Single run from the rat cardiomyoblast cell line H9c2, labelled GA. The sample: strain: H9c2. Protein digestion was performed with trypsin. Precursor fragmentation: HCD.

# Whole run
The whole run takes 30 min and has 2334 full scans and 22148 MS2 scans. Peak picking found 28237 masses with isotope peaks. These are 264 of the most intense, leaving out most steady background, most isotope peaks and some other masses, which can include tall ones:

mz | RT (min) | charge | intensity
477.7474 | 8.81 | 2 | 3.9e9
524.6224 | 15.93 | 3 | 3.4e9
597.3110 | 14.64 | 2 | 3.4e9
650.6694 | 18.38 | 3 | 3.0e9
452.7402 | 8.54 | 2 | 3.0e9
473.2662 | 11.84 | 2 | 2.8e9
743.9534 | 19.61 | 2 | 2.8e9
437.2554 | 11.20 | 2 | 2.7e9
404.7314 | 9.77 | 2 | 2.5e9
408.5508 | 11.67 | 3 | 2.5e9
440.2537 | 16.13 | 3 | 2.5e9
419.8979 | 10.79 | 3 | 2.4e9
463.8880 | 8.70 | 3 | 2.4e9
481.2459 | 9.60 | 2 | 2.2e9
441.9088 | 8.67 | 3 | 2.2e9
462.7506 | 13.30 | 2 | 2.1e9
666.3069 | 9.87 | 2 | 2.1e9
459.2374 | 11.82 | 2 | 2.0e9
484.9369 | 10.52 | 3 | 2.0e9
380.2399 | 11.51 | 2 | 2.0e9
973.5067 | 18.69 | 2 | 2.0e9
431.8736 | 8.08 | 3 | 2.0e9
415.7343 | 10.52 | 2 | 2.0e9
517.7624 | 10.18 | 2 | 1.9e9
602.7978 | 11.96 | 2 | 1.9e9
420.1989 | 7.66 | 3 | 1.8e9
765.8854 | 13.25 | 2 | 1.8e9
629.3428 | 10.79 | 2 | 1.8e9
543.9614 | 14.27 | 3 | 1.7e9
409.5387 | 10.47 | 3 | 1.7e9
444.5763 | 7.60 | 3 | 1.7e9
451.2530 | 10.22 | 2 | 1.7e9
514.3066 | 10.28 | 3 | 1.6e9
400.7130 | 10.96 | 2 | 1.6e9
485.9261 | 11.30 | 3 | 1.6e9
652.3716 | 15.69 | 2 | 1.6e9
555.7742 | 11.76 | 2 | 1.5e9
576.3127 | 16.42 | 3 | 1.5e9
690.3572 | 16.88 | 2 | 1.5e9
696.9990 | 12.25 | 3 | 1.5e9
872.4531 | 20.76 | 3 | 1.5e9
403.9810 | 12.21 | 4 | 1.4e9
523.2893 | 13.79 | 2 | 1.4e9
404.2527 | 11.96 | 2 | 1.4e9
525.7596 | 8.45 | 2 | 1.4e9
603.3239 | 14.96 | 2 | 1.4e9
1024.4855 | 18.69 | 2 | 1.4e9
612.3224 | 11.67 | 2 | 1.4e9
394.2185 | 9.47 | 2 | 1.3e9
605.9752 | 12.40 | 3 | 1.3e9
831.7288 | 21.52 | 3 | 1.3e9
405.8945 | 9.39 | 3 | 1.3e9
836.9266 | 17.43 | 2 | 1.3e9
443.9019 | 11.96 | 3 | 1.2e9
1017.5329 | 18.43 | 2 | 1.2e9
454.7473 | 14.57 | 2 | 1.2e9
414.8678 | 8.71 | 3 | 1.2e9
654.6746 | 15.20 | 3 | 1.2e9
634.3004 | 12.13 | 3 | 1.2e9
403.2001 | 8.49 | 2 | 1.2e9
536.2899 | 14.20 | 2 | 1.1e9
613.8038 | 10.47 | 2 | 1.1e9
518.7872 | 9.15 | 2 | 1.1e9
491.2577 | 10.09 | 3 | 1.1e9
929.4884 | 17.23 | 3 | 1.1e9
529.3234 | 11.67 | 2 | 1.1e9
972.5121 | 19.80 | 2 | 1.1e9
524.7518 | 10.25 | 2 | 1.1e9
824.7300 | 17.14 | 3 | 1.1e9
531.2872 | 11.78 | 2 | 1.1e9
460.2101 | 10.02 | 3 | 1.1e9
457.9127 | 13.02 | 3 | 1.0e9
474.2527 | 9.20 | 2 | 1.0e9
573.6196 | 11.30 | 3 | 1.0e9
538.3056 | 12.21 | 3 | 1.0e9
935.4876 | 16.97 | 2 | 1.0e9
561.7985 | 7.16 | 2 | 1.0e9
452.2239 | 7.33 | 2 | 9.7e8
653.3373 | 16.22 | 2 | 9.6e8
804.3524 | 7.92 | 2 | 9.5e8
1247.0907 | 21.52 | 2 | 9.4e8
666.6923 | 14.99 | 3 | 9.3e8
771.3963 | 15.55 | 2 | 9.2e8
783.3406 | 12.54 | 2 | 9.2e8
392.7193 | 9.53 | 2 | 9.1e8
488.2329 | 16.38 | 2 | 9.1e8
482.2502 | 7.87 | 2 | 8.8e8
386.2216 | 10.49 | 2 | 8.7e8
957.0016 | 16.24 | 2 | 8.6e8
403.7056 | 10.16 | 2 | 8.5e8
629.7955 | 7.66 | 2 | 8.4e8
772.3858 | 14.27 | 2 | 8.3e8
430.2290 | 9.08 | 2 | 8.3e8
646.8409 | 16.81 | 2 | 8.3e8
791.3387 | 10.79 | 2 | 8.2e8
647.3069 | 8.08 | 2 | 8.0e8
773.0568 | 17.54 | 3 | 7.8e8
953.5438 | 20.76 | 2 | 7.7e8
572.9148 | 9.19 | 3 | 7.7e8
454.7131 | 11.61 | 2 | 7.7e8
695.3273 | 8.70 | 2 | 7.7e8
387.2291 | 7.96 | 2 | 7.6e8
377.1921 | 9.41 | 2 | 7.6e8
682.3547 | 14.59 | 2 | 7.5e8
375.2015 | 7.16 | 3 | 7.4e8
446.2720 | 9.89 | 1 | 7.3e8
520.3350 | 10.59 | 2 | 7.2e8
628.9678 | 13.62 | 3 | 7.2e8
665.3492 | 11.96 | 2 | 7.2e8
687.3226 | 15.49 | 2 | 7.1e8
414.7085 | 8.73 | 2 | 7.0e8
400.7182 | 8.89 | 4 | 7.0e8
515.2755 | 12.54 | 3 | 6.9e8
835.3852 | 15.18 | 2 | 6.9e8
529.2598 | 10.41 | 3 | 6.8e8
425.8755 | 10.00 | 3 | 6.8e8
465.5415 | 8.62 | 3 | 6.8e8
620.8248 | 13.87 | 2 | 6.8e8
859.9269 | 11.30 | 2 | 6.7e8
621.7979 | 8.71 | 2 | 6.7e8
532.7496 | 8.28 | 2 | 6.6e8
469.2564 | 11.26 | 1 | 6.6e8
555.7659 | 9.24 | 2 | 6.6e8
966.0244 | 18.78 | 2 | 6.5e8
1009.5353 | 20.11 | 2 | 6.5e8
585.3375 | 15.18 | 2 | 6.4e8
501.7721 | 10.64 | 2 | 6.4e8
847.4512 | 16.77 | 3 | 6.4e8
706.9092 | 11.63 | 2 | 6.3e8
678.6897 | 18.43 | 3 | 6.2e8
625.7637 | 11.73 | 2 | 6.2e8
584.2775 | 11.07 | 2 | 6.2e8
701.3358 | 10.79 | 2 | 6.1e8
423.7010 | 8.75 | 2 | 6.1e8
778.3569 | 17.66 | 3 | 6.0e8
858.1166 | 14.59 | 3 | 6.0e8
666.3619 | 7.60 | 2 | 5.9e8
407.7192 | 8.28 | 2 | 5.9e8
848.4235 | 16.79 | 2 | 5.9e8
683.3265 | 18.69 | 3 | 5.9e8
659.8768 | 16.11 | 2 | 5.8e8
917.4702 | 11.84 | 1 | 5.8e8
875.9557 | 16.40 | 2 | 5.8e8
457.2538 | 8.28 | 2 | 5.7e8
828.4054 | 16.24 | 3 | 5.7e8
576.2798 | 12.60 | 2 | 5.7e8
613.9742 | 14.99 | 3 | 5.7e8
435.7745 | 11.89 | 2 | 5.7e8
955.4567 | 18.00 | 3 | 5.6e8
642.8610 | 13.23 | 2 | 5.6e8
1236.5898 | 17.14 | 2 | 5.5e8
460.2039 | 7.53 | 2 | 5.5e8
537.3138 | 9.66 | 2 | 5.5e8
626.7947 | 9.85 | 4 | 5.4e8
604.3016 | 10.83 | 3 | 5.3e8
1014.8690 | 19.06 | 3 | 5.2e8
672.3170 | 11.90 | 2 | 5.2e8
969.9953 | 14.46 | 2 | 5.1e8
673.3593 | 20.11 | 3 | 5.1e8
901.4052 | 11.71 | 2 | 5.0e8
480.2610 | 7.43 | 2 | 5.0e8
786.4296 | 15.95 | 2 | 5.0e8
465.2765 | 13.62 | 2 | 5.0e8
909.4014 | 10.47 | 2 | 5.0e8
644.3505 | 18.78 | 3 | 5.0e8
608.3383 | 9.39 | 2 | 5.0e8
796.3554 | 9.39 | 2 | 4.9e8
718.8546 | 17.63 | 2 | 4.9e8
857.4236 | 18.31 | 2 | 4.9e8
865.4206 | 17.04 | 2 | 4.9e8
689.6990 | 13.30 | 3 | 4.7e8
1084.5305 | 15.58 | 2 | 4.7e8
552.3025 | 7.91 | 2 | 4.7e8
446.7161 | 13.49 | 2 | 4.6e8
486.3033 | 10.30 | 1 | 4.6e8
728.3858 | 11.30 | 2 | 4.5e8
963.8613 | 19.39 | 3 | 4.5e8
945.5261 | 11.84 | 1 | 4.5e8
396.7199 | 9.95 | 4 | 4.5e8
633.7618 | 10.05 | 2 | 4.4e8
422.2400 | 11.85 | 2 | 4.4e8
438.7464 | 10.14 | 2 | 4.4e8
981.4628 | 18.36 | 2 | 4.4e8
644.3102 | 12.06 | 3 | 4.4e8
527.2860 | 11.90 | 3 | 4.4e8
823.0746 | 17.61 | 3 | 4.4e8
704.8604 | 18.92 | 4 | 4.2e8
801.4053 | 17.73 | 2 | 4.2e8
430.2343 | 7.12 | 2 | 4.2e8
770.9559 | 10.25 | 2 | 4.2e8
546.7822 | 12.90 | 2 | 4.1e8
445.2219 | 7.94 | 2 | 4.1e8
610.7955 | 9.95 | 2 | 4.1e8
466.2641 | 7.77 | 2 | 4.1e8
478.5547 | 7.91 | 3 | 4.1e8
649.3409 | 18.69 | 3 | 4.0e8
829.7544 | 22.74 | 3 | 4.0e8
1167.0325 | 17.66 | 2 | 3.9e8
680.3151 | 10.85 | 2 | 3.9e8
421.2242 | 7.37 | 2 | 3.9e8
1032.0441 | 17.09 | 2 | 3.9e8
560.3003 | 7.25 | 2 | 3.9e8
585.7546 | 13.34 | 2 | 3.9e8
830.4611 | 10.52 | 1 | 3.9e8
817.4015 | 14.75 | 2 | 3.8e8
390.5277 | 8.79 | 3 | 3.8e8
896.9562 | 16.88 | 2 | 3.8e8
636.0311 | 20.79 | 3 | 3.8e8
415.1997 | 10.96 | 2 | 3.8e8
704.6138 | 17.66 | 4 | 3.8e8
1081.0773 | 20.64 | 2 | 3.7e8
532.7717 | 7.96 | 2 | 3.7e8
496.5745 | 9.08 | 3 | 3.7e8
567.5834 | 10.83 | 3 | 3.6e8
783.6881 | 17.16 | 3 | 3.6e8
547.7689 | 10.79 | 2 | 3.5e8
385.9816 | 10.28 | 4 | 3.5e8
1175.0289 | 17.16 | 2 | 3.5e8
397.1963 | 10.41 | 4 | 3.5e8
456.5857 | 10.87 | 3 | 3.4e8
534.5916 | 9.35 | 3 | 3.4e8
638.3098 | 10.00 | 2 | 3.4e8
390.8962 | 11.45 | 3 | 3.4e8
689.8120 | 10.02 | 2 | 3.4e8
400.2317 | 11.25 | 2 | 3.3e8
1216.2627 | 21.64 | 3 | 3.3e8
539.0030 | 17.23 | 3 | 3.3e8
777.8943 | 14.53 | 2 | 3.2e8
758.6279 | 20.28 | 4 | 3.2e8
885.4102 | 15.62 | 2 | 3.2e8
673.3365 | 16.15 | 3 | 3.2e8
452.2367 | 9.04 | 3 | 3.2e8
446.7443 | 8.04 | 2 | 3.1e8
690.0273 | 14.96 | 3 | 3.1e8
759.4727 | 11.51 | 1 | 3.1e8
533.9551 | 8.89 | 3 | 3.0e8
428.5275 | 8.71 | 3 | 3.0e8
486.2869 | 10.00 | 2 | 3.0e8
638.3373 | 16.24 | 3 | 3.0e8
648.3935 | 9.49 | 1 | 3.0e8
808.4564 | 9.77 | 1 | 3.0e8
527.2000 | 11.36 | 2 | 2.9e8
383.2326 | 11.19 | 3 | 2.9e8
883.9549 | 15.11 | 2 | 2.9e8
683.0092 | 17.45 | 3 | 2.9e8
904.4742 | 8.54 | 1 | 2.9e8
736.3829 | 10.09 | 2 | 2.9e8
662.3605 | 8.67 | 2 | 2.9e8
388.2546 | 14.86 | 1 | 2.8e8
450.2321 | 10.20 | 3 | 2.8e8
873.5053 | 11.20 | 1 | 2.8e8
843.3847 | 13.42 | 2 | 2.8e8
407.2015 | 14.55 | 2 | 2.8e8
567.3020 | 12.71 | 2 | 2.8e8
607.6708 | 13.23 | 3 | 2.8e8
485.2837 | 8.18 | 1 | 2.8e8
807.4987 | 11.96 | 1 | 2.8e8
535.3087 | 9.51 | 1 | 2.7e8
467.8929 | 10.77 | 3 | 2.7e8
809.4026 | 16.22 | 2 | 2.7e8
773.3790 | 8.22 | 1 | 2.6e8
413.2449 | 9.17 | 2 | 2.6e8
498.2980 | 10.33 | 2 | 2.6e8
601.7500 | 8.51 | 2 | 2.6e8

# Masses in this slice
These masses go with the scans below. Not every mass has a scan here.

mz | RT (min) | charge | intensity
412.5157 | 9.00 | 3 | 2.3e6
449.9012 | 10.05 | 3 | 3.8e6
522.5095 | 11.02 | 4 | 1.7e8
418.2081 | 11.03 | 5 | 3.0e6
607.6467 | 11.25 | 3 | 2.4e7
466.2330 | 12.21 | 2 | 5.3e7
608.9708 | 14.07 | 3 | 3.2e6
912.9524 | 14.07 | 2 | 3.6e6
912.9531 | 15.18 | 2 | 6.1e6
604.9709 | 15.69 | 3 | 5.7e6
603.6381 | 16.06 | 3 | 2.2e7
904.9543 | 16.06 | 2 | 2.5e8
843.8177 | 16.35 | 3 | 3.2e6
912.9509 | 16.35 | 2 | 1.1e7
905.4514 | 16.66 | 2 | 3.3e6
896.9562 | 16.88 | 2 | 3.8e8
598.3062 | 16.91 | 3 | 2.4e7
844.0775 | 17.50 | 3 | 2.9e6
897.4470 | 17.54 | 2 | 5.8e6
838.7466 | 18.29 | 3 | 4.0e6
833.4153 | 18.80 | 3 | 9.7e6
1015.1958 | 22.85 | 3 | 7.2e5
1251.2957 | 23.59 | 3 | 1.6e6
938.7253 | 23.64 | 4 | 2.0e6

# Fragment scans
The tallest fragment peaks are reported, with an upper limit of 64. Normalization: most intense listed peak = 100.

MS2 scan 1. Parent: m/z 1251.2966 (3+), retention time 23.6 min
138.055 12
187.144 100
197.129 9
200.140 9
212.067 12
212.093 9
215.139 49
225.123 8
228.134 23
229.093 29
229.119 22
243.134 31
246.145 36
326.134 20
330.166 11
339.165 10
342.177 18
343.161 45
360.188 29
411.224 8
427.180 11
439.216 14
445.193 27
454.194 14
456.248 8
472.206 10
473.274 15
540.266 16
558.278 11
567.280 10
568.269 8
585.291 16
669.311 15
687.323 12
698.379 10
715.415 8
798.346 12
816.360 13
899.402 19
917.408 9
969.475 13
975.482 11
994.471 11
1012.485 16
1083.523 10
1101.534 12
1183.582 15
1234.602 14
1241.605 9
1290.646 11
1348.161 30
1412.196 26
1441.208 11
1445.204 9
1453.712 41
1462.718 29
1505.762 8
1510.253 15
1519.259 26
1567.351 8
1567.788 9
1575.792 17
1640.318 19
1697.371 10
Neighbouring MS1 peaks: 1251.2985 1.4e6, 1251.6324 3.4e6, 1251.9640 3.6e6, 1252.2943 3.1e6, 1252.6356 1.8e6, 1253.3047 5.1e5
Proposed peptide: TIDDLEETLASAKEENVEIHQTLDQTLLELNNL (confident)
Identified fragments: 187.14 [a2], 197.13 [b2-18], 200.14 [internal AK], 215.14 [b2], 225.12 [internal LE-18], 228.13 [y2-18], 229.09 [internal NN], 229.12 [y2-17], 243.13 [internal LE], 246.15 [y2], 330.17 [b3], 342.18 [y3-18], 343.16 [y3-17], 360.19 [y3], 427.18 [b4-18], 445.19 [b4], 456.25 [y4-17], 472.21 [internal EENV], 473.27 [y4], 540.27 [b5-18], 558.28 [b5], 585.29 [y5-17], 669.31 [b6-18], 687.32 [b6], 698.38 [y6-17], 798.35 [b7-18], 816.36 [b7], 899.40 [b8-18], 917.41 [b8], 994.47 [b18^2], 1012.49 [b9-18], 1083.52 [b10-18], 1101.53 [b10], 1183.58 [b21^2], 1241.61 [b12-18], 1290.65 [b23^2], 1348.16 [b24^2], 1412.20 [b25^2], 1453.71 [b26-18^2], 1462.72 [b26^2], 1510.25 [b27-18^2], 1519.26 [b27^2], 1575.79 [b28^2], 1640.32 [b29^2]

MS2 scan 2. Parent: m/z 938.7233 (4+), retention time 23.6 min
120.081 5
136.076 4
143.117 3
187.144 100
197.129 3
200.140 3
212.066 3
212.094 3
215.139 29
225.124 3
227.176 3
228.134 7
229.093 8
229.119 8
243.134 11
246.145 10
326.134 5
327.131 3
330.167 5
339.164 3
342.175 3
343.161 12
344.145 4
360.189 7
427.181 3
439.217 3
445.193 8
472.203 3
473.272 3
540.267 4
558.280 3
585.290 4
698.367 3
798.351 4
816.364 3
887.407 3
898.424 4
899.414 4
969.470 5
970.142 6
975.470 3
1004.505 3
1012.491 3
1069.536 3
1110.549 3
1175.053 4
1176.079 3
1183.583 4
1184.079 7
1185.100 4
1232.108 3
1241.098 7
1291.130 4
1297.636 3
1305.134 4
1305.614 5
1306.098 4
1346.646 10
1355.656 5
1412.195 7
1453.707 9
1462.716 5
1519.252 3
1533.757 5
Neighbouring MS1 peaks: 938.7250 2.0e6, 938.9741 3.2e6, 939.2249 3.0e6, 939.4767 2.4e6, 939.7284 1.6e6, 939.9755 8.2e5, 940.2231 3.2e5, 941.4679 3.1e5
The same neutral mass as scan 1, at another charge and at about the same time. Recurring here: scan 1's b7, b21^2, b25^2, b26^2, b27^2, y2, y3 and y4.
Proposed peptide: TIDDLEETLASAKEENVEIHQTLDQTLLELNNL (fairly confident)
Identified fragments: 187.14 [a2], 197.13 [b2-18], 200.14 [internal AK], 215.14 [b2], 225.12 [internal LE-18], 227.18 [internal LL], 228.13 [y2-18], 229.09 [internal NN], 229.12 [y2-17], 243.13 [internal LE], 246.15 [y2], 330.17 [b3], 342.18 [y3-18], 343.16 [y3-17], 344.15 [internal IDD], 360.19 [y3], 427.18 [b4-18], 445.19 [b4], 472.20 [internal EENV], 473.27 [y4], 540.27 [b5-18], 558.28 [b5], 585.29 [y5-17], 698.37 [y6-17], 798.35 [b7-18], 816.36 [b7], 975.47 [b26^3], 1012.49 [b9-18], 1110.55 [b20-18^2], 1175.05 [b21-17^2], 1183.58 [b21^2], 1184.08 [b21^2 13C], 1412.20 [b25^2], 1453.71 [b26-18^2], 1462.72 [b26^2], 1519.25 [b27^2]

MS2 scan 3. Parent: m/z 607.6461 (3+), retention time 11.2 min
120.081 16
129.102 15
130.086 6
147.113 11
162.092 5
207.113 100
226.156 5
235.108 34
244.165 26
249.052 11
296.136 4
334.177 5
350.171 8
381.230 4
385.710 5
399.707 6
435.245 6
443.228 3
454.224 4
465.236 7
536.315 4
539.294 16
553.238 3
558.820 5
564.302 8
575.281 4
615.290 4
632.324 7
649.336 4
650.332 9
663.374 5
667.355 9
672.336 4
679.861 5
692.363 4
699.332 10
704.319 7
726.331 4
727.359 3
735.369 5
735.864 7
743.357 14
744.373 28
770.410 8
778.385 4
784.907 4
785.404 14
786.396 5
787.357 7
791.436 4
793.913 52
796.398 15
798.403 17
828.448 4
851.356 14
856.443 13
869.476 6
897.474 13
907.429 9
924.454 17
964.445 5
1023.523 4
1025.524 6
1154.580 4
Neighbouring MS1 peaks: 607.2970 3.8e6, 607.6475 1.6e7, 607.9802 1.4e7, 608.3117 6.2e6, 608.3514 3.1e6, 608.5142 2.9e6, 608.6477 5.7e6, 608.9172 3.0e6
Proposed peptide: SFRLYREGIYYEPK (doubtful)
Identified fragments: 120.08 [F immonium], 129.10 [y1-18], 130.09 [y1-17], 147.11 [y1], 207.11 [a2], 226.16 [y2-18], 235.11 [b2], 244.17 [y2], 334.18 [b5^2], 350.17 [y5^2], 649.34 [b5-18], 650.33 [b5-17], 667.36 [b5], 699.33 [y5], 784.91 [y12-18^2], 785.40 [y12-17^2], 793.91 [y12^2], 1154.58 [y9]

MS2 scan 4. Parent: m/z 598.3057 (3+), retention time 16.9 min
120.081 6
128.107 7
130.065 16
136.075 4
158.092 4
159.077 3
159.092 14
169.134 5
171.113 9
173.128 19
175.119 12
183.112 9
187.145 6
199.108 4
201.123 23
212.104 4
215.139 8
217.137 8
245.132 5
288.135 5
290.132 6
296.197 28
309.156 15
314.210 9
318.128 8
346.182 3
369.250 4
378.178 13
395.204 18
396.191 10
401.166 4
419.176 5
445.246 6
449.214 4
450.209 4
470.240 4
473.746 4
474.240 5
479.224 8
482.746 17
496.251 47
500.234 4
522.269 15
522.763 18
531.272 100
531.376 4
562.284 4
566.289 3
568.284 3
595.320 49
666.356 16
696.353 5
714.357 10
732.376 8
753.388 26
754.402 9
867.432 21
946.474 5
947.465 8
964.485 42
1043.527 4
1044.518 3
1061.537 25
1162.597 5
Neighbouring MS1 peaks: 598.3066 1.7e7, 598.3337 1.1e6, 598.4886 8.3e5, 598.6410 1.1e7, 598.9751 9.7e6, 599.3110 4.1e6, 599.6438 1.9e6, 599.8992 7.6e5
Proposed peptide: VTIMWTPPNSAVTGYR (confident)
Identified fragments: 136.08 [Y immonium], 158.09 [y1-17], 159.08 [internal SA], 159.09 [W immonium], 171.11 [internal AV], 173.13 [a2], 175.12 [y1], 183.11 [b2-18], 187.15 [internal TI-28], 199.11 [internal TP], 201.12 [b2], 212.10 [internal PN], 215.14 [internal TI], 217.14 [internal IM-28], 245.13 [internal IM], 288.14 [internal WT], 290.13 [internal MW-28], 296.20 [b3-18], 309.16 [internal PPN], 314.21 [b3], 318.13 [internal MW], 346.18 [internal TIM], 378.18 [y3-17], 395.20 [y3], 396.19 [internal PPNS], 401.17 [internal MWT-18], 419.18 [internal MWT], 445.25 [b4], 479.22 [y4-17], 482.75 [y9^2], 496.25 [y4], 522.27 [y10-18^2], 522.76 [y10-17^2], 531.27 [y10^2], 595.32 [y5], 666.36 [y6], 732.38 [b6], 753.39 [y7], 867.43 [y8], 946.47 [y9-18], 947.47 [y9-17], 964.49 [y9], 1043.53 [y10-18], 1044.52 [y10-17], 1061.54 [y10]

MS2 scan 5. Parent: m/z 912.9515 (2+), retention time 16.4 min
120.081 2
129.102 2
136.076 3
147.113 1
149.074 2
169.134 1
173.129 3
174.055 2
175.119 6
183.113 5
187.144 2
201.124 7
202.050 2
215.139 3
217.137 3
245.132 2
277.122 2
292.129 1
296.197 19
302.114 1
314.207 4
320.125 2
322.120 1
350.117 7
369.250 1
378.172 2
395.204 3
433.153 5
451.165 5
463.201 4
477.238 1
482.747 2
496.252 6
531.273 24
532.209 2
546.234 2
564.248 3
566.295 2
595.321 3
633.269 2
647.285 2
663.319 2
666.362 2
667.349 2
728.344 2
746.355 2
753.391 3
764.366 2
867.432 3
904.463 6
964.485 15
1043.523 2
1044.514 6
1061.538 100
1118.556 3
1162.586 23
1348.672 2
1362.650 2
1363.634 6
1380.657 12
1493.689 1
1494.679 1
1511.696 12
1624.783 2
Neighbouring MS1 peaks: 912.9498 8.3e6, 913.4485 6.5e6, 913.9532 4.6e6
Relative to scan 4, the neutral mass is about 31.99 Da heavier. Shared peaks include that scan's y5, y6, y7, y8, y9, y9^2, y10 and y10^2. Shifted by that mass: that scan's b6 to 764.37.
Proposed peptide: VTIMW[Dioxidation]TPPNSAVTGYR (fairly confident)
Identified fragments: 136.08 [Y immonium], 173.13 [a2], 175.12 [y1], 183.11 [b2-18], 187.14 [internal TI-28], 201.12 [b2], 215.14 [internal TI], 217.14 [internal IM-28], 245.13 [internal IM], 292.13 [internal W[Dioxidation]T-28], 296.20 [b3-18], 302.11 [internal W[Dioxidation]T-18], 314.21 [b3], 320.13 [internal W[Dioxidation]T], 322.12 [internal MW[Dioxidation]-28], 350.12 [internal MW[Dioxidation]], 395.20 [y3], 433.15 [internal MW[Dioxidation]T-18], 451.17 [internal MW[Dioxidation]T], 463.20 [internal IMW[Dioxidation]], 482.75 [y9^2], 496.25 [y4], 531.27 [y10^2], 564.25 [internal TIMW[Dioxidation]], 566.30 [internal PPNSAV], 595.32 [y5], 663.32 [b5], 666.36 [y6], 746.36 [b6-18], 753.39 [y7], 764.37 [b6], 867.43 [y8], 964.49 [y9], 1043.52 [y10-18], 1044.51 [y10-17], 1061.54 [y10], 1162.59 [y11], 1362.65 [y12-18], 1363.63 [y12-17], 1380.66 [y12], 1493.69 [y13-18], 1494.68 [y13-17], 1511.70 [y13], 1624.78 [y14]

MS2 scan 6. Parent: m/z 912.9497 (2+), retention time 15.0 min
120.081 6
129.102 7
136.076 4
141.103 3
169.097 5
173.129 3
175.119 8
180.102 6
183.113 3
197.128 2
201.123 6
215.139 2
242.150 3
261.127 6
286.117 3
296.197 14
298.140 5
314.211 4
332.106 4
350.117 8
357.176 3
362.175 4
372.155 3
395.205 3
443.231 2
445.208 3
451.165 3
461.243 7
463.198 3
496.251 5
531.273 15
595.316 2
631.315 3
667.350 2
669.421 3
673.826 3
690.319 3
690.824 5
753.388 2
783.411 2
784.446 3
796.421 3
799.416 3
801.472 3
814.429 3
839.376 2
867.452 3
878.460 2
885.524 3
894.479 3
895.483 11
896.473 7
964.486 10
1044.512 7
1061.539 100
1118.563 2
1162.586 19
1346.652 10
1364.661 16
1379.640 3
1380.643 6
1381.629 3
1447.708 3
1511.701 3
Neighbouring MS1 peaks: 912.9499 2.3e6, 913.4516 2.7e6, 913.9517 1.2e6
Compared with scan 4, the neutral mass is about 31.99 Da heavier. Recurring here: scan 4's y1, y3, y4, y5, y7, y9, y10 and y10^2.
Proposed peptide: VTIM[Oxidation]W[Oxidation]TPPNSAVTGYR (fairly confident)
Identified fragments: 136.08 [Y immonium], 173.13 [a2], 175.12 [y1], 183.11 [b2-18], 197.13 [internal TI-18], 201.12 [b2], 215.14 [internal TI], 261.13 [internal IM[Oxidation]], 296.20 [b3-18], 314.21 [b3], 350.12 [internal M[Oxidation]W[Oxidation]], 362.18 [internal TIM[Oxidation]], 395.21 [y3], 443.23 [b4-18], 451.17 [internal M[Oxidation]W[Oxidation]T], 461.24 [b4], 463.20 [internal IM[Oxidation]W[Oxidation]], 496.25 [y4], 531.27 [y10^2], 595.32 [y5], 673.83 [y12-18^2], 753.39 [y7], 964.49 [y9], 1044.51 [y10-17], 1061.54 [y10], 1162.59 [y11], 1346.65 [y12-18], 1364.66 [y12], 1511.70 [y13]

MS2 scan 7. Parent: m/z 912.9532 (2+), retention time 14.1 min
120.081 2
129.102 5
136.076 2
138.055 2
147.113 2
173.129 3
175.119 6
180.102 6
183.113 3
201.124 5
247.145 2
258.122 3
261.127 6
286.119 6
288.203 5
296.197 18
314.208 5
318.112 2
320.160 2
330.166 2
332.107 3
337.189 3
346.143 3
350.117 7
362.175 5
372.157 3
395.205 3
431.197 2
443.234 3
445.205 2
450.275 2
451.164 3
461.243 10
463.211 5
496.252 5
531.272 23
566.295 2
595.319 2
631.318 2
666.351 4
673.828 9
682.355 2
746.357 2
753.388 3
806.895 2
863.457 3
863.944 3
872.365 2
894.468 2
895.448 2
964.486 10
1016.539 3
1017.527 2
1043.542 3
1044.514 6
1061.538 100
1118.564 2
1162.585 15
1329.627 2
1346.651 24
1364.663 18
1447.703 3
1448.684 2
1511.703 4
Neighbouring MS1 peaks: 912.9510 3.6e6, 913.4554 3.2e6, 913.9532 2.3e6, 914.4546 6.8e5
Same precursor as scan 6. Recurring here: that scan's y5, y7, y9, y10, y10^2, y11, y12 and y13.
Proposed peptide: VTIM[Oxidation]W[Oxidation]TPPNSAVTGYR (fairly confident)
Identified fragments: 136.08 [Y immonium], 173.13 [a2], 175.12 [y1], 183.11 [b2-18], 201.12 [b2], 261.13 [internal IM[Oxidation]], 296.20 [b3-18], 314.21 [b3], 350.12 [internal M[Oxidation]W[Oxidation]], 362.18 [internal TIM[Oxidation]], 395.21 [y3], 443.23 [b4-18], 451.16 [internal M[Oxidation]W[Oxidation]T], 461.24 [b4], 496.25 [y4], 531.27 [y10^2], 566.30 [internal PPNSAV], 595.32 [y5], 666.35 [y6], 673.83 [y12-18^2], 746.36 [b6-18], 753.39 [y7], 894.47 [b8-64], 964.49 [y9], 1044.51 [y10-17], 1061.54 [y10], 1162.59 [y11], 1346.65 [y12-18], 1364.66 [y12], 1447.70 [y13-64], 1511.70 [y13]

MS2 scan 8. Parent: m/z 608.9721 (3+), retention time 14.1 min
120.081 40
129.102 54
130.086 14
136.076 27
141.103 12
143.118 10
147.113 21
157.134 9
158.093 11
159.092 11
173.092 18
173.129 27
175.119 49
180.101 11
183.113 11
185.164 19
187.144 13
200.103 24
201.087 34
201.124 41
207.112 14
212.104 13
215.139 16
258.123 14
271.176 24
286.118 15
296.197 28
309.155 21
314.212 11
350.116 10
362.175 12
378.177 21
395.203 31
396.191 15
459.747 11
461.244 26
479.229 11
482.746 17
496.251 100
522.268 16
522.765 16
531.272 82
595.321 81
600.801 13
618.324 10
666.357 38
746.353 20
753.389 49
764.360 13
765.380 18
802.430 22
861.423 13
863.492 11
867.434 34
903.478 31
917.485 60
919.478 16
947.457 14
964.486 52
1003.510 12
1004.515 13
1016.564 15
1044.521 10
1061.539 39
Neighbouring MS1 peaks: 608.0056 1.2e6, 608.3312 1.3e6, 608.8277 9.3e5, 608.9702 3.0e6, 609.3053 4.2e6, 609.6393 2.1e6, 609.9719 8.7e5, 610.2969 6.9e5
The same neutral mass as scan 7, at another charge and at about the same time. The peaks in common include scan 7's y3, y4, y5, y6, y7, y9, y10 and y10^2.
Proposed peptide: VTIM[Oxidation]W[Oxidation]TPPNSAVTGYR (leaning)
Identified fragments: 136.08 [Y immonium], 158.09 [y1-17], 159.09 [W immonium], 173.13 [a2], 175.12 [y1], 183.11 [b2-18], 187.14 [internal TI-28], 201.12 [b2], 212.10 [internal PN], 215.14 [internal TI], 296.20 [b3-18], 309.16 [internal PPN], 350.12 [internal M[Oxidation]W[Oxidation]], 362.18 [internal TIM[Oxidation]], 378.18 [y3-17], 395.20 [y3], 396.19 [internal PPNS], 461.24 [b4], 479.23 [y4-17], 482.75 [y9^2], 496.25 [y4], 522.27 [y10-18^2], 522.77 [y10-17^2], 531.27 [y10^2], 595.32 [y5], 666.36 [y6], 746.35 [b6-18], 753.39 [y7], 764.36 [b6], 861.42 [b7], 867.43 [y8], 947.46 [y9-17], 964.49 [y9], 1044.52 [y10-17], 1061.54 [y10]

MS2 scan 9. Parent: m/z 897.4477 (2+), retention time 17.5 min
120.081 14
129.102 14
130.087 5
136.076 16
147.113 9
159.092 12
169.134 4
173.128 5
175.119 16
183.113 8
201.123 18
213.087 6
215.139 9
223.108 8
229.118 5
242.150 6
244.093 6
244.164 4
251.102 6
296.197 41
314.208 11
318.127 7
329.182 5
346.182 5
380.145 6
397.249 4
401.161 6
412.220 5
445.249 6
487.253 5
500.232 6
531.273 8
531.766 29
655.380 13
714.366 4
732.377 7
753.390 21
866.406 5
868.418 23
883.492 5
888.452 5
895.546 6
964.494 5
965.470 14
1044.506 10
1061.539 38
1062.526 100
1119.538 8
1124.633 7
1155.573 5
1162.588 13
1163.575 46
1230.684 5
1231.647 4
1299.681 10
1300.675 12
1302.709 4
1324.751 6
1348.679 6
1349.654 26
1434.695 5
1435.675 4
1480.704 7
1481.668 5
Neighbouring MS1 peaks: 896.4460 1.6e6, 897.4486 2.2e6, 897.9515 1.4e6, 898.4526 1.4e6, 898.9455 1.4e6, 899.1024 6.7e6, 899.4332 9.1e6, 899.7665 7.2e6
Against scan 4, this peptide measures about 0.99 Da heavier. Recurring here: that scan's b2, b3, b4, b6, y1 and y7. Moved by the same mass, divided by the ion's charge: that scan's y8 to 868.42, y9 to 965.47, y10 to 1062.53, y10^2 to 531.77.
Proposed peptide: VTIMWTPPN[Deamidated]SAVTGYR (confident)
Identified fragments: 136.08 [Y immonium], 159.09 [W immonium], 173.13 [a2], 175.12 [y1], 183.11 [b2-18], 201.12 [b2], 213.09 [internal PN[Deamidated]], 215.14 [internal TI], 296.20 [b3-18], 314.21 [b3], 318.13 [internal MW], 329.18 [internal AVTG], 346.18 [internal TIM], 445.25 [b4], 531.77 [y10^2], 714.37 [b6-18], 732.38 [b6], 753.39 [y7], 868.42 [y8], 888.45 [p-18^2], 965.47 [y9], 1044.51 [y10-18], 1062.53 [y10], 1163.58 [y11], 1349.65 [y12], 1480.70 [y13]

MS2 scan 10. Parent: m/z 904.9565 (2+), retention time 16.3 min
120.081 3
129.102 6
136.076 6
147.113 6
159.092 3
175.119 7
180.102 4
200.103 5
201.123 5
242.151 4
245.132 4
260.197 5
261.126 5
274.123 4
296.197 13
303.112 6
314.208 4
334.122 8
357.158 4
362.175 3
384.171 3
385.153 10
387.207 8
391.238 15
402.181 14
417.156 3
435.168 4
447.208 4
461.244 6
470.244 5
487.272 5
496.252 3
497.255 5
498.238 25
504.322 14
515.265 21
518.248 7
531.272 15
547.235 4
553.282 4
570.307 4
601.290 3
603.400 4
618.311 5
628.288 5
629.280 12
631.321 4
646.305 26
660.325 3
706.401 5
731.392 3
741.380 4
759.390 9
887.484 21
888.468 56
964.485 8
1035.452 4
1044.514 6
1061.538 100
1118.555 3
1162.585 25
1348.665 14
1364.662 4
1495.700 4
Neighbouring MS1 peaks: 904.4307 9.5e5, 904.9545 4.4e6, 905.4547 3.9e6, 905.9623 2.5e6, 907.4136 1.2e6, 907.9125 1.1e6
Compared with scan 6, this peptide measures about 15.99 Da lighter. Recurring here: scan 6's b3, b4, y1, y4, y9, y10, y10^2 and y11. Shifted by that mass: that scan's y12 to 1348.67, y13 to 1495.70.
Proposed peptide: VTIM[Oxidation]WTPPNSAVTGYR (confident)
Identified fragments: 136.08 [Y immonium], 159.09 [W immonium], 175.12 [y1], 201.12 [b2], 296.20 [b3-18], 314.21 [b3], 362.18 [internal TIM[Oxidation]], 417.16 [internal M[Oxidation]WT-18], 435.17 [internal M[Oxidation]WT], 447.21 [internal IM[Oxidation]W], 461.24 [b4], 496.25 [y4], 531.27 [y10^2], 964.49 [y9], 1044.51 [y10-17], 1061.54 [y10], 1162.59 [y11], 1348.67 [y12], 1495.70 [y13]

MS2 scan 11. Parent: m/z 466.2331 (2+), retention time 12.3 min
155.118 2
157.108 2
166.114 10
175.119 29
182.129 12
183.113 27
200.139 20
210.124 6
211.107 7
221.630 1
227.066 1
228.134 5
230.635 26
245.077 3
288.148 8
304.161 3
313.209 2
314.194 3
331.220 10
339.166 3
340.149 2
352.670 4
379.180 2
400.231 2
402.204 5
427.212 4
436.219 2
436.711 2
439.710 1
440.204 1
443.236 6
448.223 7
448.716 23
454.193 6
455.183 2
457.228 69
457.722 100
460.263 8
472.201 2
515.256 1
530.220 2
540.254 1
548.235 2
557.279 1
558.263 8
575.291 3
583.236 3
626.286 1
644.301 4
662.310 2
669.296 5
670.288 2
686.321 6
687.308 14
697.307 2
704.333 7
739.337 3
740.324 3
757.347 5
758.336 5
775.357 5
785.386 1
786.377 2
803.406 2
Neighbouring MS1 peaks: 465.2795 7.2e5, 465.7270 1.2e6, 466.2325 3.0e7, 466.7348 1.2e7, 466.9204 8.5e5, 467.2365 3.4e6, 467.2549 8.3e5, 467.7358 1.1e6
Proposed peptide: QVEDERR (confident)
Identified fragments: 157.11 [y1-18], 175.12 [y1], 200.14 [a2], 210.12 [b2-18], 211.11 [b2-17], 227.07 [internal ED-18], 228.13 [b2], 245.08 [internal ED], 288.15 [y4^2], 313.21 [y2-18], 314.19 [y2-17], 331.22 [y2], 339.17 [b3-18], 340.15 [b3-17], 352.67 [y5^2], 379.18 [b6^2], 402.20 [y6^2], 443.24 [y3-17], 454.19 [b4-18], 457.23 [p-18^2], 457.72 [p-17^2], 460.26 [y3], 472.20 [b4], 530.22 [internal EDER], 557.28 [y4-18], 558.26 [y4-17], 575.29 [y4], 583.24 [b5-18], 686.32 [y5-18], 687.31 [y5-17], 704.33 [y5], 739.34 [b6-18], 740.32 [b6-17], 757.35 [b6], 785.39 [y6-18], 786.38 [y6-17], 803.41 [y6]

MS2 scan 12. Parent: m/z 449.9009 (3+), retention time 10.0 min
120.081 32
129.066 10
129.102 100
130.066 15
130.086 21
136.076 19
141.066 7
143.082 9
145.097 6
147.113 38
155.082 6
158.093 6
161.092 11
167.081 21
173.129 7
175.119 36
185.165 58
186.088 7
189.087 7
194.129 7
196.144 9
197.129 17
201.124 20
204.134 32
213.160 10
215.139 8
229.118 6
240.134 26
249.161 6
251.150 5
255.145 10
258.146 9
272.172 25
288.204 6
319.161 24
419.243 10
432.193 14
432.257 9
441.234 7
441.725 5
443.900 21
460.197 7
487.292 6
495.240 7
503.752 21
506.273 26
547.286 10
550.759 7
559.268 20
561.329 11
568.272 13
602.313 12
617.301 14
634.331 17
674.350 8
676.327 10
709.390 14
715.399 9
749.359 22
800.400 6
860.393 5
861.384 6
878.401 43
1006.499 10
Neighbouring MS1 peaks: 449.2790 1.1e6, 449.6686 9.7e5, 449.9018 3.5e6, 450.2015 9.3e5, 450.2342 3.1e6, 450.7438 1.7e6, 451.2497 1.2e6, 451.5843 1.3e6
Proposed peptide: LVEKEDQSFPR (confident)
Identified fragments: 120.08 [F immonium], 158.09 [y1-17], 175.12 [y1], 185.17 [a2], 201.12 [internal VE-28], 213.16 [b2], 229.12 [internal VE], 240.13 [internal EK-18], 255.15 [y2-17], 258.15 [internal EK], 272.17 [y2], 419.24 [y3], 443.90 [p-18^3], 495.24 [y8-17^2], 503.75 [y8^2], 506.27 [y4], 559.27 [y9-18^2], 568.27 [y9^2], 617.30 [y5-17], 634.33 [y5], 674.35 [p^2], 749.36 [y6], 860.39 [y7-18], 878.40 [y7], 1006.50 [y8]

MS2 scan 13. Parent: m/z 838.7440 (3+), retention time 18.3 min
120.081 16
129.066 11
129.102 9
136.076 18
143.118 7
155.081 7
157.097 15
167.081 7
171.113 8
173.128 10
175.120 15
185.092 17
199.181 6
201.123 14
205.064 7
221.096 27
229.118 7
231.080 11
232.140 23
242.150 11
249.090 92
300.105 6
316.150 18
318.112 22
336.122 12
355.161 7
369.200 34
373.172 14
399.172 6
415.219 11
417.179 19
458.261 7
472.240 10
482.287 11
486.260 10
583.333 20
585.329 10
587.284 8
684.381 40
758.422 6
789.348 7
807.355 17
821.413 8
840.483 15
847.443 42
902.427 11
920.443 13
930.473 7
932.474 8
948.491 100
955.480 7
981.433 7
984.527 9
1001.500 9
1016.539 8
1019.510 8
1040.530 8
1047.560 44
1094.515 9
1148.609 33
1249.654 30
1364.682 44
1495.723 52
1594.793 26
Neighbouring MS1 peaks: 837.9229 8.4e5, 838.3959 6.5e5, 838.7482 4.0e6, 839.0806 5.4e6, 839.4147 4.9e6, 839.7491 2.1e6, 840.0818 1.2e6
Proposed peptide: M[Oxidation]TSVGLSDIVMDTTVTYTTIHGR (confident)
Identified fragments: 129.10 [internal VG-28], 136.08 [Y immonium], 143.12 [internal GL-28], 157.10 [internal VG], 171.11 [internal GL], 173.13 [internal LS-28], 175.12 [y1], 185.09 [b2-64], 201.12 [internal LS], 221.10 [a2], 229.12 [internal DI], 231.08 [b2-18], 232.14 [y2], 249.09 [b2], 316.15 [internal LSD], 318.11 [b3-18], 336.12 [b3], 369.20 [y3], 373.17 [internal GLSD], 415.22 [y7-18^2], 417.18 [b4-18], 482.29 [y4], 583.33 [y5], 587.28 [b6-18], 684.38 [y6], 789.35 [b8-18], 807.36 [b8], 847.44 [y7], 902.43 [b9-18], 920.44 [b9], 930.47 [y8-18], 948.49 [y8], 955.48 [y17^2], 1001.50 [b10-18], 1019.51 [b10], 1040.53 [y19^2], 1047.56 [y9], 1148.61 [y10], 1249.65 [y11], 1364.68 [y12], 1495.72 [y13], 1594.79 [y14]

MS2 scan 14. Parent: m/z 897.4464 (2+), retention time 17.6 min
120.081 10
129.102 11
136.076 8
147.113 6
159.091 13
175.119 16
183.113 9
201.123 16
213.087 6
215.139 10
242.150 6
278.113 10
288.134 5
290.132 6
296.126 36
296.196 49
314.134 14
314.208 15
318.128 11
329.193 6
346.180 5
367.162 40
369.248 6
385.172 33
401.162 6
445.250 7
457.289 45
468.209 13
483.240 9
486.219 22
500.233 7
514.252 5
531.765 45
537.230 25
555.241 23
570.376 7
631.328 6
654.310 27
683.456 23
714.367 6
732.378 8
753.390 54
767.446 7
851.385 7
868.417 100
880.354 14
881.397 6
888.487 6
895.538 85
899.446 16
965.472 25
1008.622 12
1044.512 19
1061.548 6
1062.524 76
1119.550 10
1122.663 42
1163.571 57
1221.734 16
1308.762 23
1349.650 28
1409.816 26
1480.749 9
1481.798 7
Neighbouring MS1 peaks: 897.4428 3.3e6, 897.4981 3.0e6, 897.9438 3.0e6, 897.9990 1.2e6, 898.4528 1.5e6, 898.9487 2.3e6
The same precursor as scan 9 and at about the same time. Recurring here: scan 9's y1, y7, y8, y9, y10, y10^2, y11 and y12.
Proposed peptide: VTIMWTPPN[Deamidated]SAVTGYR (confident)
Identified fragments: 136.08 [Y immonium], 159.09 [W immonium], 175.12 [y1], 183.11 [b2-18], 201.12 [b2], 213.09 [internal PN[Deamidated]], 215.14 [internal TI], 288.13 [internal WT], 290.13 [internal MW-28], 296.20 [b3-18], 314.21 [b3], 318.13 [internal MW], 346.18 [internal TIM], 445.25 [b4], 468.21 [internal PPN[Deamidated]SA], 483.24 [y9^2], 531.77 [y10^2], 631.33 [b5], 714.37 [b6-18], 732.38 [b6], 753.39 [y7], 851.39 [y8-17], 868.42 [y8], 965.47 [y9], 1044.51 [y10-18], 1062.52 [y10], 1163.57 [y11], 1349.65 [y12]

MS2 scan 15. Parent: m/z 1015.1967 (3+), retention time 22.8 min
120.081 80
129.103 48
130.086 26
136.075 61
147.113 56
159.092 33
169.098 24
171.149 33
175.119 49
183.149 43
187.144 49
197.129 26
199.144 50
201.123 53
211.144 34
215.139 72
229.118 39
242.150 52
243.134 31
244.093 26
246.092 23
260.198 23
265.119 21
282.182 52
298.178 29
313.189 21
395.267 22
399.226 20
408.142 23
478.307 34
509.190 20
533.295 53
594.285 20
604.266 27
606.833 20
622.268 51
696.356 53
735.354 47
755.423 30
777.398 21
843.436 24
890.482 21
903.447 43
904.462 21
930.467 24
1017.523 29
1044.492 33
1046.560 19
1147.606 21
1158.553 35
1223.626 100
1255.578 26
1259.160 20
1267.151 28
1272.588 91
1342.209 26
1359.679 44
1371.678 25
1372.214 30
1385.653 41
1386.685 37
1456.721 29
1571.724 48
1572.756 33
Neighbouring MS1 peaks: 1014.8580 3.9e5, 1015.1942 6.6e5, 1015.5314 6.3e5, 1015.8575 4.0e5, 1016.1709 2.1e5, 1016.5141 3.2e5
Proposed peptide: VTYEDLPAIITIEDAIKNNSFYGSELK (fairly confident); VVTPLSPPTNLHLEANPDTGVLTVSWER selected as M+1 (doubtful)
Another sequence also explains some of the peaks.
Identified fragments (first sequence): 120.08 [F immonium], 129.10 [y1-18], 130.09 [y1-17], 136.08 [Y immonium], 147.11 [y1], 201.12 [b2], 260.20 [y2], 282.18 [internal LPA], 395.27 [internal LPAI], 408.14 [internal YED], 509.19 [internal TYED], 533.30 [y5], 696.36 [y6], 843.44 [y7], 930.47 [y8], 1044.49 [y9], 1158.55 [y10], 1267.15 [y23-18^2]

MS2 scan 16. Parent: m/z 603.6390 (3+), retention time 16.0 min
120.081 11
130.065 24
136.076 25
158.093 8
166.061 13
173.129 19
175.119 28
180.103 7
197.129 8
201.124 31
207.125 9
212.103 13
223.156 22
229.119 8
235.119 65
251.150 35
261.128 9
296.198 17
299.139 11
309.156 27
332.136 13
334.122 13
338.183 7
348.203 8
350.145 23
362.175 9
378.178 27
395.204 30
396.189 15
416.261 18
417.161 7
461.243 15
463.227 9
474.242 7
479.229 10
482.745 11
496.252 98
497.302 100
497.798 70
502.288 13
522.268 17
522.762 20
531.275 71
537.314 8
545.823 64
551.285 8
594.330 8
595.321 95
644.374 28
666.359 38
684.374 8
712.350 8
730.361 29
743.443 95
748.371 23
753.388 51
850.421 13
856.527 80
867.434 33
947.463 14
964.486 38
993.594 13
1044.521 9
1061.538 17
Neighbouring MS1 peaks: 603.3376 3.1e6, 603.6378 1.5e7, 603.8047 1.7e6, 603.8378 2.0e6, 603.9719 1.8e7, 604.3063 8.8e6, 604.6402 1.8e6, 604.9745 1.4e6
The same neutral mass as scan 10, at another charge and at about the same time. Shared peaks include scan 10's b2, b4, y1, y4, y9, y10 and y10^2.
Proposed peptide: VTIM[Oxidation]WTPPNSAVTGYR (confident)
Identified fragments: 136.08 [Y immonium], 158.09 [y1-17], 173.13 [a2], 175.12 [y1], 201.12 [b2], 212.10 [internal PN], 261.13 [internal IM[Oxidation]], 296.20 [b3-18], 309.16 [internal PPN], 334.12 [internal M[Oxidation]W], 338.18 [y2], 362.18 [internal TIM[Oxidation]], 378.18 [y3-17], 395.20 [y3], 396.19 [internal PPNS], 461.24 [b4], 479.23 [y4-17], 482.75 [y9^2], 496.25 [y4], 522.27 [y10-18^2], 522.76 [y10-17^2], 531.28 [y10^2], 595.32 [y5], 666.36 [y6], 684.37 [b6-64], 730.36 [b6-18], 748.37 [b6], 753.39 [y7], 867.43 [y8], 947.46 [y9-17], 964.49 [y9], 1044.52 [y10-17], 1061.54 [y10]

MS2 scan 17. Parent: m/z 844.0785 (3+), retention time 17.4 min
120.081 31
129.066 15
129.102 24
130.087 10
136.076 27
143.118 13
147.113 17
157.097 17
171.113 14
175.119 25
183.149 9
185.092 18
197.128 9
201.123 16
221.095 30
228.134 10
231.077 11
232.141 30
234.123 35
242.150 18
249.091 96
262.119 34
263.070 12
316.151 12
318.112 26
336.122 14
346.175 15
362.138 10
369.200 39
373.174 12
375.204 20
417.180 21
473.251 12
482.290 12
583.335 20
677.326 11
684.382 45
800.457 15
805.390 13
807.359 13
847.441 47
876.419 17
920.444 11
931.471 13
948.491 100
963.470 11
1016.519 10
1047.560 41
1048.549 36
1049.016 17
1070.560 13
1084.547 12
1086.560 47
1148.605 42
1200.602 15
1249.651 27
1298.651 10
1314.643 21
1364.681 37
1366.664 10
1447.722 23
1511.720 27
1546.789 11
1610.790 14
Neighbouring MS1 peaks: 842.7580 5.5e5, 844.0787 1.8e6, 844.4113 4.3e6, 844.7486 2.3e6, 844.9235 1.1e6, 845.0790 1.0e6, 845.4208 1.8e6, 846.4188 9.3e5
Compared with scan 13, the neutral mass is about 16.00 Da heavier. Recurring here: scan 13's y5, y6, y7, y8, y9, y10, y11 and y12. Shifted by that mass, divided by the ion's charge: that scan's y13 to 1511.72, y14 to 1610.79, y17^2 to 963.47.
Proposed peptide: M[Oxidation]TSVGLSDIVM[Oxidation]DTTVTYTTIHGR (confident)
Identified fragments: 129.10 [internal VG-28], 136.08 [Y immonium], 143.12 [internal GL-28], 157.10 [internal VG], 171.11 [internal GL], 175.12 [y1], 185.09 [b2-64], 201.12 [internal LS], 221.10 [a2], 231.08 [b2-18], 232.14 [y2], 249.09 [b2], 263.07 [internal M[Oxidation]D], 316.15 [internal LSD], 318.11 [b3-18], 336.12 [b3], 362.14 [internal VM[Oxidation]D], 369.20 [y3], 373.17 [internal GLSD], 417.18 [b4-18], 482.29 [y4], 583.34 [y5], 684.38 [y6], 807.36 [b8], 847.44 [y7], 920.44 [b9], 931.47 [y8-17], 948.49 [y8], 963.47 [y17^2], 1047.56 [y9], 1148.61 [y10], 1249.65 [y11], 1364.68 [y12], 1447.72 [y13-64], 1511.72 [y13], 1546.79 [y14-64], 1610.79 [y14]

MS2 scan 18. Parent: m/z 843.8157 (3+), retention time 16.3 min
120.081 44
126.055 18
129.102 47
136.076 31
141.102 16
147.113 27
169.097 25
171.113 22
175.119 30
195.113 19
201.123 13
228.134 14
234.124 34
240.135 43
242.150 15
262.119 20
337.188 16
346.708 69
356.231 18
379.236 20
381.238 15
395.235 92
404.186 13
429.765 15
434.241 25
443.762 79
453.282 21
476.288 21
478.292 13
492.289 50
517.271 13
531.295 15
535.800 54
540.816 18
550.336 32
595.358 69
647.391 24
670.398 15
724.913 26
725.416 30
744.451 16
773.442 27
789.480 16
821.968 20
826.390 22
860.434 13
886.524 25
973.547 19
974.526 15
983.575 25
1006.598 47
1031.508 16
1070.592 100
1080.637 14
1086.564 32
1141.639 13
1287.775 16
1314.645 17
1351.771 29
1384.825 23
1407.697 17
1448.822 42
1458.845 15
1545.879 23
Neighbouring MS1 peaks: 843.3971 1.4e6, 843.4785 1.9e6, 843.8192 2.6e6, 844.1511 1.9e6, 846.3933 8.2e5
Proposed peptide: KAGVPAAPPPPPPPLAPPLIM[Oxidation]ENLK selected as M+1 (fairly confident); KAGVPAAPPPPPPPLAPP[Oxidation]LIMENLK selected as M+1 (doubtful)
The site of the modification is ambiguous.
Identified fragments (first sequence): 120.08 [b3-18^2], 129.10 [y1-18], 141.10 [internal PA-28], 147.11 [y1], 169.10 [internal PA], 195.11 [internal PP], 228.13 [internal NL], 240.14 [b3-17], 337.19 [internal PAAP], 346.71 [b8^2], 356.23 [b4], 379.24 [internal PPLA], 395.24 [b9^2], 434.24 [internal PAAPP], 443.76 [b10^2], 453.28 [b5], 476.29 [internal PPPLA], 492.29 [b11^2], 531.30 [internal PAAPPP], 535.80 [y9^2], 540.82 [b12^2], 595.36 [b7], 724.91 [y13^2], 725.42 [y13^2 13C], 773.44 [y14^2], 821.97 [y15^2], 886.52 [b10], 973.55 [y8], 983.58 [b11], 1006.60 [y9-64], 1070.59 [y9], 1080.64 [b12], 1141.64 [y10], 1287.78 [y12-64], 1351.77 [y12], 1384.83 [y13-64], 1448.82 [y13], 1458.85 [b16], 1545.88 [y14]

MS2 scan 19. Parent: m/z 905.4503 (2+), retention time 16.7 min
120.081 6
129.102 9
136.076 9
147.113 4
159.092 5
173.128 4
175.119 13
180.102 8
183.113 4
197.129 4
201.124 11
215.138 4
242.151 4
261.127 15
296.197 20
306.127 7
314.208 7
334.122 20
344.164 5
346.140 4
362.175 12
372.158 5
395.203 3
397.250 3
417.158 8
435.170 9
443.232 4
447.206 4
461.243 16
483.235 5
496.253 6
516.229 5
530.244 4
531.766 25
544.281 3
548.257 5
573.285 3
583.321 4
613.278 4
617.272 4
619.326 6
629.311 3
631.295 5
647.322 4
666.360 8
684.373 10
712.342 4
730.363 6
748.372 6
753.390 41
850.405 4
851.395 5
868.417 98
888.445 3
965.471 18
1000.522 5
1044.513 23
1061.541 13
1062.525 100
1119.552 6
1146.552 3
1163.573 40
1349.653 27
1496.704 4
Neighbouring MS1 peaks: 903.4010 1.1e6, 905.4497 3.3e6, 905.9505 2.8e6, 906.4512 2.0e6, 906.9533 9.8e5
Against scan 10, this peptide measures about 0.99 Da heavier. The peaks in common include scan 10's b2, b3, b4, y1 and y4. Moved by the same mass, divided by the ion's charge: that scan's y9 to 965.47, y10 to 1062.53, y10^2 to 531.77, y11 to 1163.57, y12 to 1349.65.
Proposed peptide: VTIM[Oxidation]WTPPN[Deamidated]SAVTGYR (confident)
Identified fragments: 136.08 [Y immonium], 159.09 [W immonium], 173.13 [a2], 175.12 [y1], 183.11 [b2-18], 197.13 [internal TI-18], 201.12 [b2], 215.14 [internal TI], 261.13 [internal IM[Oxidation]], 296.20 [b3-18], 306.13 [internal M[Oxidation]W-28], 314.21 [b3], 334.12 [internal M[Oxidation]W], 344.16 [internal TIM[Oxidation]-18], 362.18 [internal TIM[Oxidation]], 395.20 [y3], 417.16 [internal M[Oxidation]WT-18], 435.17 [internal M[Oxidation]WT], 443.23 [b4-18], 447.21 [internal IM[Oxidation]W], 461.24 [b4], 483.24 [y9^2], 496.25 [y4], 531.77 [y10^2], 548.26 [internal TIM[Oxidation]W], 573.29 [y11-18^2], 583.32 [b5-64], 619.33 [a5], 629.31 [b5-18], 647.32 [b5], 666.36 [y6], 684.37 [b6-64], 730.36 [b6-18], 748.37 [b6], 753.39 [y7], 850.41 [y8-18], 851.40 [y8-17], 868.42 [y8], 965.47 [y9], 1044.51 [y10-18], 1062.53 [y10], 1146.55 [y11-17], 1163.57 [y11], 1349.65 [y12]

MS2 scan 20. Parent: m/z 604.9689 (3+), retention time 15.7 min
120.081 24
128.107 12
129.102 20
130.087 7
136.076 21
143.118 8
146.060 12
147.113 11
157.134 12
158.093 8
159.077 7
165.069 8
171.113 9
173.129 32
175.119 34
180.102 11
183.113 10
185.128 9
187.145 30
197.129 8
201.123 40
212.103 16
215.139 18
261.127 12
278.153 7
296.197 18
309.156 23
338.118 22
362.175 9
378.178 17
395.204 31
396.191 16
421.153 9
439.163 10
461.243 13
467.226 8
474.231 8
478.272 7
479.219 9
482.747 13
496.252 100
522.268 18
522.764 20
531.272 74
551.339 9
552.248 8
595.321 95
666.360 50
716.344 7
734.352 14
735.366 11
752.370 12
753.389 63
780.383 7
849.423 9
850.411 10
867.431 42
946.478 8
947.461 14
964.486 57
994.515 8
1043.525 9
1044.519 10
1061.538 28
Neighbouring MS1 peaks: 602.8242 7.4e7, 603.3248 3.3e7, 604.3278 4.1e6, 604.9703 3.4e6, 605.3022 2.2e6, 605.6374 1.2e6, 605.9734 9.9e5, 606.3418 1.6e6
Against scan 10, this peptide measures about 3.99 Da heavier. The peaks in common include scan 10's b2, b4, y1, y4, y9, y10 and y10^2.
Proposed peptide: VTIM[Oxidation]W[Trp->Kynurenin]TPPNSAVTGYR (fairly confident)
Identified fragments: 136.08 [Y immonium], 143.12 [internal AV-28], 158.09 [y1-17], 159.08 [internal SA], 171.11 [internal AV], 173.13 [a2], 175.12 [y1], 183.11 [b2-18], 187.15 [internal TI-28], 197.13 [internal TI-18], 201.12 [b2], 212.10 [internal PN], 215.14 [internal TI], 261.13 [internal IM[Oxidation]], 296.20 [b3-18], 309.16 [internal PPN], 338.12 [internal M[Oxidation]W[Trp->Kynurenin]], 362.18 [internal TIM[Oxidation]], 378.18 [y3-17], 395.20 [y3], 396.19 [internal PPNS], 421.15 [internal M[Oxidation]W[Trp->Kynurenin]T-18], 439.16 [internal M[Oxidation]W[Trp->Kynurenin]T], 461.24 [b4], 467.23 [internal PPNSA], 474.23 [y9-17^2], 482.75 [y9^2], 496.25 [y4], 522.27 [y10-18^2], 522.76 [y10-17^2], 531.27 [y10^2], 552.25 [internal TIM[Oxidation]W[Trp->Kynurenin]], 595.32 [y5], 666.36 [y6], 734.35 [b6-18], 752.37 [b6], 753.39 [y7], 849.42 [b7], 850.41 [y8-17], 867.43 [y8], 946.48 [b8], 947.46 [y9-17], 964.49 [y9], 1043.53 [y10-18], 1044.52 [y10-17], 1061.54 [y10]

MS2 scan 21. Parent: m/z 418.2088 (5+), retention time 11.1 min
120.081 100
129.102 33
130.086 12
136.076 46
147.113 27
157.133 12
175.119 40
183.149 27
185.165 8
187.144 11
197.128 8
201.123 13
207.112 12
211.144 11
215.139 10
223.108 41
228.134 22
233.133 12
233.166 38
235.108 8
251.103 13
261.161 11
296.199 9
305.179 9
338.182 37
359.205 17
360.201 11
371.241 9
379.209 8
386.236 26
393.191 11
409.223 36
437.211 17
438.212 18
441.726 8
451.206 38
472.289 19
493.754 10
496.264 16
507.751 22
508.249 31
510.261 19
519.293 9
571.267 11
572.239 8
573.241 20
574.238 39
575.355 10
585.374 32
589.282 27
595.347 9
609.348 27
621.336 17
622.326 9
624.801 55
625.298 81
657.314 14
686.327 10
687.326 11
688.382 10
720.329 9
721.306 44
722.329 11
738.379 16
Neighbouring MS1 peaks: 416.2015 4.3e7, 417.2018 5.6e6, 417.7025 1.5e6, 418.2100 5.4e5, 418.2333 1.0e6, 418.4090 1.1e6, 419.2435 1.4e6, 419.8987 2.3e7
Proposed peptide: RHEM[Oxidation]PPHIYAITDTAYR (confident)
Identified fragments: 136.08 [Y immonium], 175.12 [y1], 338.18 [y2], 393.19 [b9^3], 409.22 [y3], 451.21 [b7^2], 507.75 [b8^2], 589.28 [b9^2], 624.80 [b10^2], 625.30 [y5]

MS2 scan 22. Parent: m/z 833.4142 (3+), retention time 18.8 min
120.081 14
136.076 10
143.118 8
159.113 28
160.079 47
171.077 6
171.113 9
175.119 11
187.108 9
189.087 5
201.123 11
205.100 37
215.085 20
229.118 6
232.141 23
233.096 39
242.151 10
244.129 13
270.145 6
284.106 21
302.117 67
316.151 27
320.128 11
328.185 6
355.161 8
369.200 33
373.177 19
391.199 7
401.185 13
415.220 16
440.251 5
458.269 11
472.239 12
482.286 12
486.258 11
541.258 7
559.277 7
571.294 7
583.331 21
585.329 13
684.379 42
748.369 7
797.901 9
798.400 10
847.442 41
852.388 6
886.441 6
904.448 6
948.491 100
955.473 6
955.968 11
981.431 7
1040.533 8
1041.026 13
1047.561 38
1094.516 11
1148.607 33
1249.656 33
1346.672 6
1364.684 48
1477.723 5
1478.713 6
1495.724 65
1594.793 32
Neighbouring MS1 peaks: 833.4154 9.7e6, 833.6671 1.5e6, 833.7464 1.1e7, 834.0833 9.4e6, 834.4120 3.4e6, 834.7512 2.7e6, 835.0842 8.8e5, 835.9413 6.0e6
Compared with scan 13, this peptide measures about 15.99 Da lighter. The peaks in common include scan 13's y9, y10, y11, y12, y13, y14, y17^2 and y19^2. Moved by the same mass: that scan's b2 to 233.10, b3 to 320.13, b9 to 904.45.
Proposed peptide: MTSVGLSDIVMDTTVTYTTIHGR (confident)
Identified fragments: 136.08 [Y immonium], 143.12 [internal GL-28], 159.11 [internal SV-28], 171.08 [internal TS-18], 171.11 [internal GL], 175.12 [y1], 187.11 [internal SV], 189.09 [internal TS], 201.12 [internal LS], 205.10 [a2], 215.09 [b2-18], 229.12 [internal DI], 232.14 [y2], 233.10 [b2], 244.13 [internal SVG], 302.12 [b3-18], 316.15 [internal LSD], 320.13 [b3], 328.19 [internal DIV], 369.20 [y3], 401.19 [b4-18], 415.22 [y7-18^2], 482.29 [y4], 571.29 [b6-18], 583.33 [y5], 684.38 [y6], 748.37 [y13^2], 797.90 [y14^2], 798.40 [y14^2 13C], 847.44 [y7], 886.44 [b9-18], 904.45 [b9], 948.49 [y8], 955.47 [y17^2], 955.97 [y17^2 13C], 1040.53 [y19^2], 1041.03 [y19^2 13C], 1047.56 [y9], 1148.61 [y10], 1249.66 [y11], 1346.67 [y12-18], 1364.68 [y12], 1477.72 [y13-18], 1495.72 [y13], 1594.79 [y14]

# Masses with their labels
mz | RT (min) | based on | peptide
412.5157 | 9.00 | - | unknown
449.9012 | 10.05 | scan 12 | LVEKEDQSFPR
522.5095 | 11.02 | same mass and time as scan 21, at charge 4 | RHEM[Oxidation]PPHIYAITDTAYR
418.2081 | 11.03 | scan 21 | RHEM[Oxidation]PPHIYAITDTAYR
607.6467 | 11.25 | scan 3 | SFRLYREGIYYEPK (only a guess)
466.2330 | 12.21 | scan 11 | QVEDERR
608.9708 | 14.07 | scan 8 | VTIM[Oxidation]W[Oxidation]TPPNSAVTGYR (uncertain)
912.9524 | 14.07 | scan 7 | VTIM[Oxidation]W[Oxidation]TPPNSAVTGYR
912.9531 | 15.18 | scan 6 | VTIM[Oxidation]W[Oxidation]TPPNSAVTGYR
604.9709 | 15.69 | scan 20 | VTIM[Oxidation]W[Trp->Kynurenin]TPPNSAVTGYR
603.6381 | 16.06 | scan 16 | VTIM[Oxidation]WTPPNSAVTGYR
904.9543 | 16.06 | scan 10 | VTIM[Oxidation]WTPPNSAVTGYR
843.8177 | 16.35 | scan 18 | KAGVPAAPPPPPPPLAPPLIM[Oxidation]ENLK selected as M+1 (site uncertain)
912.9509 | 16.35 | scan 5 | VTIMW[Dioxidation]TPPNSAVTGYR
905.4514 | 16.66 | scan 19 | VTIM[Oxidation]WTPPN[Deamidated]SAVTGYR
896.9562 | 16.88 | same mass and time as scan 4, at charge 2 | VTIMWTPPNSAVTGYR
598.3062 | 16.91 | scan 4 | VTIMWTPPNSAVTGYR
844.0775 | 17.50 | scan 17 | M[Oxidation]TSVGLSDIVM[Oxidation]DTTVTYTTIHGR
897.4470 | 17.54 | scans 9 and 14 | VTIMWTPPN[Deamidated]SAVTGYR
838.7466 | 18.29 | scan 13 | M[Oxidation]TSVGLSDIVMDTTVTYTTIHGR
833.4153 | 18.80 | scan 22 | MTSVGLSDIVMDTTVTYTTIHGR
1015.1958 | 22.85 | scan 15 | VTYEDLPAIITIEDAIKNNSFYGSELK
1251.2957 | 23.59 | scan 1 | TIDDLEETLASAKEENVEIHQTLDQTLLELNNL
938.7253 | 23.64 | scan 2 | TIDDLEETLASAKEENVEIHQTLDQTLLELNNL